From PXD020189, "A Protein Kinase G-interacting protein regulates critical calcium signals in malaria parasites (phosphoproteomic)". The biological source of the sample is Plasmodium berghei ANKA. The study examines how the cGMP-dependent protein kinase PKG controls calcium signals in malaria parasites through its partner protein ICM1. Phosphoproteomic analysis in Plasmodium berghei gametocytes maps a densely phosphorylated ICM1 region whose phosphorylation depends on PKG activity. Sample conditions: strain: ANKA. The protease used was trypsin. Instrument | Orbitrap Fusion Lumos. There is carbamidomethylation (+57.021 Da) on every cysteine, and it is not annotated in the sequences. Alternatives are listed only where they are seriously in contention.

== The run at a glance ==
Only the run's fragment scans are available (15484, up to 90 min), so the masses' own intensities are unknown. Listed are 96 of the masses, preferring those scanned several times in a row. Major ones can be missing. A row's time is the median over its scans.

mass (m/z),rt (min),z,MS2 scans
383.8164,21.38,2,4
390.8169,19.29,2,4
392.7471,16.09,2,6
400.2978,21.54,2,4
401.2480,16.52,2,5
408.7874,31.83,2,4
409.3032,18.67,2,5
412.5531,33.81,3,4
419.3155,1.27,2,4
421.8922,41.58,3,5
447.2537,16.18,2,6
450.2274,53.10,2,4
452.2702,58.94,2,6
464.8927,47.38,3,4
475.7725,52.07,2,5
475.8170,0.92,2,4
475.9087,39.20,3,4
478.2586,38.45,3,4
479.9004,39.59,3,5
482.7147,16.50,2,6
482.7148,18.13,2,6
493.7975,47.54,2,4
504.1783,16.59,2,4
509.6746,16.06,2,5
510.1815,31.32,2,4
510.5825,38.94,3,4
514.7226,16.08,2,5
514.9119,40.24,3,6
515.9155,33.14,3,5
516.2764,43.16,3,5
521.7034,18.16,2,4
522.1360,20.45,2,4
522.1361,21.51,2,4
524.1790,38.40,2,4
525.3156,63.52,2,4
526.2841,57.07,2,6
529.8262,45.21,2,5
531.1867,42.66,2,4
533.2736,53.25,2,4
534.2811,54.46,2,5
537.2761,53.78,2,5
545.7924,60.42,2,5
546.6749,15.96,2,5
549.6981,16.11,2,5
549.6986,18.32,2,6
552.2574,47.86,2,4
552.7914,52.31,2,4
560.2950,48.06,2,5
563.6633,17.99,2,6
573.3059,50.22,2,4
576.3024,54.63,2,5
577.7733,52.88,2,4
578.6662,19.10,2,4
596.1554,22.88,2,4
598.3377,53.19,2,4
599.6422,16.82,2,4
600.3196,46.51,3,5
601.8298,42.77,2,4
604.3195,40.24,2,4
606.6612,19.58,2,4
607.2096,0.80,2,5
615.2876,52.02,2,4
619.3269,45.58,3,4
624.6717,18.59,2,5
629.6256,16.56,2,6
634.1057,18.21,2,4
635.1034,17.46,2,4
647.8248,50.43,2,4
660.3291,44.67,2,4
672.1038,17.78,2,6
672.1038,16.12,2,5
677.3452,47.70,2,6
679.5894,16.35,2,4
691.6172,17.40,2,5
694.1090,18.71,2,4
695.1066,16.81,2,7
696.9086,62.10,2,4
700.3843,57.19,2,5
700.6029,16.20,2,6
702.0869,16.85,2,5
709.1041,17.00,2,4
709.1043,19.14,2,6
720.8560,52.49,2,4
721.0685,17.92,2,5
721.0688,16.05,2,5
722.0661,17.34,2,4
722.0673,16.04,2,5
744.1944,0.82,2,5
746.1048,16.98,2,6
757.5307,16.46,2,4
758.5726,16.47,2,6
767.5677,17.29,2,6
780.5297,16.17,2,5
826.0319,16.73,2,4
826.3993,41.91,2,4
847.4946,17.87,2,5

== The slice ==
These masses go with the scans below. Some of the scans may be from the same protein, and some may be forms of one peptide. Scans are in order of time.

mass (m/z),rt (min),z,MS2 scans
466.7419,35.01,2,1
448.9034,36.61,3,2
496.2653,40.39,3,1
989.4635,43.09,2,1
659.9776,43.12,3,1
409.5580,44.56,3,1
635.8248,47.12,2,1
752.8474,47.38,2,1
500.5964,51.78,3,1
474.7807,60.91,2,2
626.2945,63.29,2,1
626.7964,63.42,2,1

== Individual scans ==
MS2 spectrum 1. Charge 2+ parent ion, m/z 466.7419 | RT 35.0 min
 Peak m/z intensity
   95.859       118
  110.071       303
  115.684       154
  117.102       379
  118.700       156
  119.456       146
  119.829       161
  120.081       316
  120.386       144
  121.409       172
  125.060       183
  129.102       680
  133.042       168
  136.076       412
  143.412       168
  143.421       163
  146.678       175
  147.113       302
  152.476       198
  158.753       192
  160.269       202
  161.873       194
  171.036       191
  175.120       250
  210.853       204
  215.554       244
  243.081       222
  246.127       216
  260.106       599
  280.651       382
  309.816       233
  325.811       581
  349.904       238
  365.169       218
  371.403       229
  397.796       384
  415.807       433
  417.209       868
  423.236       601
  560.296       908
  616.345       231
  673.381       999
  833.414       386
Fragment matches: {"y1 +R": 175.120, "y3 +TF": 423.236, "y4 +H": 560.296, "y4++": 280.651, "y5 +I": 673.381, "y6 +C": 833.414, "y6++": 417.209, "b2 +VC": 260.106, "immonium H": 110.071, "immonium F": 120.081, "immonium C(cam)": 133.042}
Candidate sequences: {"VCIHTFR": "highly likely"}
Source protein: Coatomer alpha subunit, putative (PBANKA_0105400, A0A509AAJ9)

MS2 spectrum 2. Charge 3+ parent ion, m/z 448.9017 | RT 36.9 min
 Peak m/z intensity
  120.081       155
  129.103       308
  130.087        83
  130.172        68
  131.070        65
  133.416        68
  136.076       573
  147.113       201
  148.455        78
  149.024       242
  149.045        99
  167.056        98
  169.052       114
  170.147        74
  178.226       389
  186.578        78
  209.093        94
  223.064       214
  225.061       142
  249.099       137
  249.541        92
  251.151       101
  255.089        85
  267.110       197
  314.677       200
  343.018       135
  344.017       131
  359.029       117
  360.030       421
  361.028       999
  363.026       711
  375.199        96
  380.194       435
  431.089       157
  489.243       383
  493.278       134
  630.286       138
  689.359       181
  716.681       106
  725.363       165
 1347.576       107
Fragment matches: {"y1 +K": 147.113, "y3 +NN": 375.199, "y4 +N": 489.243, "y6 +SL": 689.359, "b3 +IEH": 380.194, "b4 +I": 493.278, "y1-H2O": 129.103, "y1-NH3": 130.087, "b6-H2O": 725.363, "immonium Y": 136.076}
Candidate sequences: {"IEHIYSLNNNK": "highly likely"}
Source protein: Coatomer alpha subunit, putative (PBANKA_0105400, A0A509AAJ9)

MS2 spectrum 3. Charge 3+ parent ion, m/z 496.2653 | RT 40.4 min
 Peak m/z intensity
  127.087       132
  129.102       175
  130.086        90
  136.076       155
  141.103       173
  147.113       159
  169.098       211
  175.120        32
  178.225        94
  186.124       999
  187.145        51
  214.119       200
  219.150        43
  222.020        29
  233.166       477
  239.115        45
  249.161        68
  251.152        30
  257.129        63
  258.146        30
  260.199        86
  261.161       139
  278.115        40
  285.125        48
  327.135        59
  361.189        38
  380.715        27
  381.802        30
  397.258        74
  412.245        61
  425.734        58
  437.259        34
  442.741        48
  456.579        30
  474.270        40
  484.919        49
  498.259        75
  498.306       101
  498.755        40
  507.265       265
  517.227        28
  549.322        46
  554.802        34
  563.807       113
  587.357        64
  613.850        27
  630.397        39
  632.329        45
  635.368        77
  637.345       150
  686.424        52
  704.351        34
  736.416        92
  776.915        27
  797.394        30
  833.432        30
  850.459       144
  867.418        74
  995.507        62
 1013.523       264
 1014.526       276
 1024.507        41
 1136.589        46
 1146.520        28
Fragment matches: {"y1 +K": 147.113, "y2 +L": 260.199, "y3 +H": 397.258, "y4 +T": 498.306, "y5 +H": 635.368, "y6 +T": 736.416, "y7 +N": 850.459, "y7++": 425.734, "y8 +Y": 1013.523, "y8++": 507.265, "y9++ +I": 563.807, "b2 +NV": 214.119, "b3 +F": 361.189, "b4 +I": 474.270, "y1-H2O": 129.102, "y1-NH3": 130.086, "y7-NH3": 833.432, "y8-H2O": 995.507, "y8-H2O++": 498.259, "y8-NH3++": 498.755, "y9-H2O++": 554.802, "a2": 186.124, "internal FI-CO": 233.166, "internal TH": 239.115, "internal HL": 251.152, "internal FI": 261.161, "internal YN": 278.115, "immonium Y": 136.076, "y8 M+1": 1014.526}
Candidate sequences: {"NVFIYNTHTHLK": "almost certain"}
Source protein: Coatomer alpha subunit, putative (PBANKA_0105400, A0A509AAJ9)

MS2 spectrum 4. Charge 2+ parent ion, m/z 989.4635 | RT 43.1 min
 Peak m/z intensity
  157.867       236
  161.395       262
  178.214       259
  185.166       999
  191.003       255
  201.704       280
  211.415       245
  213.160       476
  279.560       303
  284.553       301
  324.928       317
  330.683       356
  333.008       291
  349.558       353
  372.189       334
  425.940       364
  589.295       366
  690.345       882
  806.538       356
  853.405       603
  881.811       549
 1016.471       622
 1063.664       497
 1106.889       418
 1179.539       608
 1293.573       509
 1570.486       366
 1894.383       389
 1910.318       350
Fragment matches: {"y5": 589.295, "y6 +T": 690.345, "y7 +Y": 853.405, "y8 +Y": 1016.471, "y9 +Y": 1179.539, "y10 +N": 1293.573, "b2 +VI": 213.160, "y3-H2O": 372.189, "a2": 185.166}
Candidate sequences: {"VIENTQNYYYTAQENK": "highly likely"}
Source protein: Coatomer alpha subunit, putative (PBANKA_0105400, A0A509AAJ9)

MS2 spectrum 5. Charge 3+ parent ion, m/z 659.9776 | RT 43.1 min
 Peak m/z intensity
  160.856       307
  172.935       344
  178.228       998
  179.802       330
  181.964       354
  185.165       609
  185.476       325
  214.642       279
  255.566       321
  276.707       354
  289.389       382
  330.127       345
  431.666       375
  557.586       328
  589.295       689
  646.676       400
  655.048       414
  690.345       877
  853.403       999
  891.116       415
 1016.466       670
The same neutral mass as scan 4, in a different charge state and at about the same time. The peaks in common include scan 4's y5, y6, y7 and y8.
Fragment matches: {"y5": 589.295, "y6 +T": 690.345, "y7 +Y": 853.403, "y8 +Y": 1016.466, "a2": 185.165}
Candidate sequences: {"VIENTQNYYYTAQENK": "highly likely"}
Source protein: Coatomer alpha subunit, putative (PBANKA_0105400, A0A509AAJ9)

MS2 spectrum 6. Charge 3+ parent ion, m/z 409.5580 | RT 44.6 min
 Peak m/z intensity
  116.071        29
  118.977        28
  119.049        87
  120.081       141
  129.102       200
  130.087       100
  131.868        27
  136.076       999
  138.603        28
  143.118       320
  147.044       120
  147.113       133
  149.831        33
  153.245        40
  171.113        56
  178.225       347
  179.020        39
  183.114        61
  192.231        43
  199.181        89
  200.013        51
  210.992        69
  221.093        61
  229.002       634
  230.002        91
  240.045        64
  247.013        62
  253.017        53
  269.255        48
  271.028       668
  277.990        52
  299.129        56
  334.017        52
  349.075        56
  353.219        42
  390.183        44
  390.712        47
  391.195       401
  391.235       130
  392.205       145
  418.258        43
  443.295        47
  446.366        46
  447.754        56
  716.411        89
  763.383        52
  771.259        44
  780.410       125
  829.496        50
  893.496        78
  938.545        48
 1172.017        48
Fragment matches: {"y1 +K": 147.113, "y3 +PF": 391.235, "y6 +NM[+15.9949]K": 780.410, "y6++": 390.712, "y7 +I": 893.496, "b2 +YG": 221.093, "y1-H2O": 129.102, "y1-NH3": 130.087, "y6-CH4SO": 716.411, "y6-NH3": 763.383, "y7-CH4SO": 829.496, "internal NM[+15.9949]K": 390.183, "immonium F": 120.081, "immonium Y": 136.076}
Candidate sequences: {"YGIINM[+15.9949]KPFK": "highly likely"}
Source protein: Coatomer alpha subunit, putative (PBANKA_0105400, A0A509AAJ9)

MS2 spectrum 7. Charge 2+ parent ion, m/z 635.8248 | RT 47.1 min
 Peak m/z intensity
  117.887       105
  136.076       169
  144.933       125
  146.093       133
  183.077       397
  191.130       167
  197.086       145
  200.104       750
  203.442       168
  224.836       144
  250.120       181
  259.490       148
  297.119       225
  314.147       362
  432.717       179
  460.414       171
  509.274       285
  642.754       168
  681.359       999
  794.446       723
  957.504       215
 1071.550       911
Fragment matches: {"y5": 509.274, "y7 +TA": 681.359, "y8 +I": 794.446, "y9 +Y": 957.504, "y10 +N": 1071.550, "b2 +AQ": 200.104, "b3 +N": 314.147, "b2-NH3": 183.077, "b3-NH3": 297.119, "immonium Y": 136.076}
Candidate sequences: {"AQNYITAGSFAK": "highly likely"}
Source protein: Coatomer alpha subunit, putative (PBANKA_0105400, A0A509AAJ9)

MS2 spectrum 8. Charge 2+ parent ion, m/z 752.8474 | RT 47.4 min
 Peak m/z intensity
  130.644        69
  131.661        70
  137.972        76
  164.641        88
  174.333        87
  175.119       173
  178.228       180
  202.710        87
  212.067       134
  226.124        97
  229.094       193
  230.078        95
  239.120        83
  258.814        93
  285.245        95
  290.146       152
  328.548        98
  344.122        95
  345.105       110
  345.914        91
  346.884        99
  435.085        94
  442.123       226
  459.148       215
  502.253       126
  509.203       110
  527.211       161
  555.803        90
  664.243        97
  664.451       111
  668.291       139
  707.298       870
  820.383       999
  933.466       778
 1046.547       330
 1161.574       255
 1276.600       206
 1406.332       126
Fragment matches: {"y1 +R": 175.119, "y2 +D": 290.146, "y6": 707.298, "y7 +L": 820.383, "y8 +L": 933.466, "y9 +L": 1046.547, "y10 +D": 1161.574, "y11 +D": 1276.600, "b2 +NN": 229.094, "b3 +D": 344.122, "b4 +D": 459.148, "b2-NH3": 212.067, "b4-NH3": 442.123, "b6-NH3": 668.291, "internal ND": 230.078, "internal NDD": 345.105}
Candidate sequences: {"NNDDLLLSNSEDR": "almost certain"}
Source protein: Coatomer alpha subunit, putative (PBANKA_0105400, A0A509AAJ9)

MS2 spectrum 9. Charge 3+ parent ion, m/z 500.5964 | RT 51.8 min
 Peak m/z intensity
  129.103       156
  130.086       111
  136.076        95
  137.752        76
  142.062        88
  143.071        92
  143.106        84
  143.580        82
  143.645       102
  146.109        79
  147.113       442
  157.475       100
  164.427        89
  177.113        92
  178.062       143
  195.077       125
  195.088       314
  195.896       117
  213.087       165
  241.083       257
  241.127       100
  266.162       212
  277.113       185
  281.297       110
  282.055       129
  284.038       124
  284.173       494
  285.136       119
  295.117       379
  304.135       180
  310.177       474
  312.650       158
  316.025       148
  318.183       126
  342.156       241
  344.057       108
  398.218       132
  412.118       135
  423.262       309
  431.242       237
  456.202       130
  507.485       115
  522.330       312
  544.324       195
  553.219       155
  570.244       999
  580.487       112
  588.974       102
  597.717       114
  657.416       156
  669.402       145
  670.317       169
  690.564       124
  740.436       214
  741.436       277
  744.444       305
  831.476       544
Fragment matches: {"y1 +K": 147.113, "y2 +H": 284.173, "y3 +F": 431.242, "y4 +L": 544.324, "y5 +L": 657.416, "y6 +S": 744.444, "y7 +S": 831.476, "b2 +GH": 195.088, "b3 +F": 342.156, "b4 +N": 456.202, "b5 +N": 570.244, "y1-H2O": 129.103, "y1-NH3": 130.086, "y2-H2O": 266.162, "b5-NH3": 553.219, "b5-NH3++": 277.113, "internal HF": 285.136, "internal LFH": 398.218}
Candidate sequences: {"GHFNNVSSLLFHK": "almost certain"}
Source protein: Coatomer alpha subunit, putative (PBANKA_0105400, A0A509AAJ9)

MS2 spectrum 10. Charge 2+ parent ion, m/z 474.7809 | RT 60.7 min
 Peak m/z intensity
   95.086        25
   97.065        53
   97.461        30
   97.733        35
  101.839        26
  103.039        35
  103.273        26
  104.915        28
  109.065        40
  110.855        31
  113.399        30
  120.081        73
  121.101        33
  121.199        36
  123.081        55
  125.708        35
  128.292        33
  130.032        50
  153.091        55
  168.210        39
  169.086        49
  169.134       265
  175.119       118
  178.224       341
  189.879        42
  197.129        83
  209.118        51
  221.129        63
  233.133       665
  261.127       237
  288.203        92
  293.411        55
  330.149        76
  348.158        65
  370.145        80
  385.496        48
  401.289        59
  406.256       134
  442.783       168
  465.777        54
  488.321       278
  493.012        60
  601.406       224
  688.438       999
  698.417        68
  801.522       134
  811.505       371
Fragment matches: {"y1 +R": 175.119, "y2 +L": 288.203, "y3 +L": 401.289, "y4 +S": 488.321, "y5 +I": 601.406, "y6 +S": 688.438, "y7 +L": 801.522, "b2 +M[+15.9949]L": 261.127, "b3 +S": 348.158, "b2-CH4SO": 197.129, "b3-H2O": 330.149, "a2": 233.133, "parent-CH4SO++": 442.783, "parent-H2O++": 465.777}
Candidate sequences: {"M[+15.9949]LSISLLR": "almost certain"}
Source protein: Coatomer alpha subunit, putative (PBANKA_0105400, A0A509AAJ9)

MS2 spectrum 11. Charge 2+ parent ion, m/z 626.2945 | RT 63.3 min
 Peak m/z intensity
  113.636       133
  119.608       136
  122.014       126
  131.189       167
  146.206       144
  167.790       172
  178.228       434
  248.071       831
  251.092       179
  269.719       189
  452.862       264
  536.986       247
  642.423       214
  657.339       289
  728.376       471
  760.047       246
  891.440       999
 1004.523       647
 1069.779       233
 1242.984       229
Fragment matches: {"y5": 657.339, "y6 +A": 728.376, "y7 +Y": 891.440, "y8 +I": 1004.523, "b2 +SC": 248.071}
Candidate sequences: {"SCIYATFFSR": "highly likely"}
Source protein: Coatomer alpha subunit, putative (PBANKA_0105400, A0A509AAJ9)

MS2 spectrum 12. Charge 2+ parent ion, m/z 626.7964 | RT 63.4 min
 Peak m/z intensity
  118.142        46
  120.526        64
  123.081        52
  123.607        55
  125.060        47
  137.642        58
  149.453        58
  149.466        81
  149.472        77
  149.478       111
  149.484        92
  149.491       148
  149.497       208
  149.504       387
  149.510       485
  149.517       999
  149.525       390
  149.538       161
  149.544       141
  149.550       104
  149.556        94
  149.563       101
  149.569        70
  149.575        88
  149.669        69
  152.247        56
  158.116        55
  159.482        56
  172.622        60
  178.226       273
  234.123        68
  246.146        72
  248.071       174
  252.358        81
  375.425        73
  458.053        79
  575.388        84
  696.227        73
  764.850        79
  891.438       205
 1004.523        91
Fragment matches: {"y7": 891.438, "y8 +I": 1004.523, "b2 +SC": 248.071}
Candidate sequences: {"SCIYATFFSR picked at isotope +1": "about even"}
Source protein: Coatomer alpha subunit, putative (PBANKA_0105400, A0A509AAJ9), if the peptide is right

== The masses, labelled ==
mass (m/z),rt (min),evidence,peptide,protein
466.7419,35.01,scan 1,VCIHTFR,"Coatomer alpha subunit, putative (A0A509AAJ9)"
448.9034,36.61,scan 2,IEHIYSLNNNK,"Coatomer alpha subunit, putative (A0A509AAJ9)"
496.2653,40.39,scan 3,NVFIYNTHTHLK,"Coatomer alpha subunit, putative (A0A509AAJ9)"
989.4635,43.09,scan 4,VIENTQNYYYTAQENK,"Coatomer alpha subunit, putative (A0A509AAJ9)"
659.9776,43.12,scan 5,VIENTQNYYYTAQENK,"Coatomer alpha subunit, putative (A0A509AAJ9)"
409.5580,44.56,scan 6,YGIINM[+15.9949]KPFK,"Coatomer alpha subunit, putative (A0A509AAJ9)"
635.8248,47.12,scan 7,AQNYITAGSFAK,"Coatomer alpha subunit, putative (A0A509AAJ9)"
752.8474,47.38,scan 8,NNDDLLLSNSEDR,"Coatomer alpha subunit, putative (A0A509AAJ9)"
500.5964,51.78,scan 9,GHFNNVSSLLFHK,"Coatomer alpha subunit, putative (A0A509AAJ9)"
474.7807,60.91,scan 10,M[+15.9949]LSISLLR,"Coatomer alpha subunit, putative (A0A509AAJ9)"
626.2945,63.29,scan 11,SCIYATFFSR,"Coatomer alpha subunit, putative (A0A509AAJ9)"
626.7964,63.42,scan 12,SCIYATFFSR picked at isotope +1 (only a guess),"Coatomer alpha subunit, putative (A0A509AAJ9), if the peptide is right"

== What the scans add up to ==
- Scans 1, 2, 3, 4, 5, 6, 7, 8, 9, 10 and 11: 10 peptides of Coatomer alpha subunit, putative (PBANKA_0105400, A0A509AAJ9). These scans cover residues 289-314, 325-331, 504-513, 557-567, 645-656, 840-847, 948-963, 1099-1108 and 1268-1279 of its 1383 residues. Scan 12 may belong here too.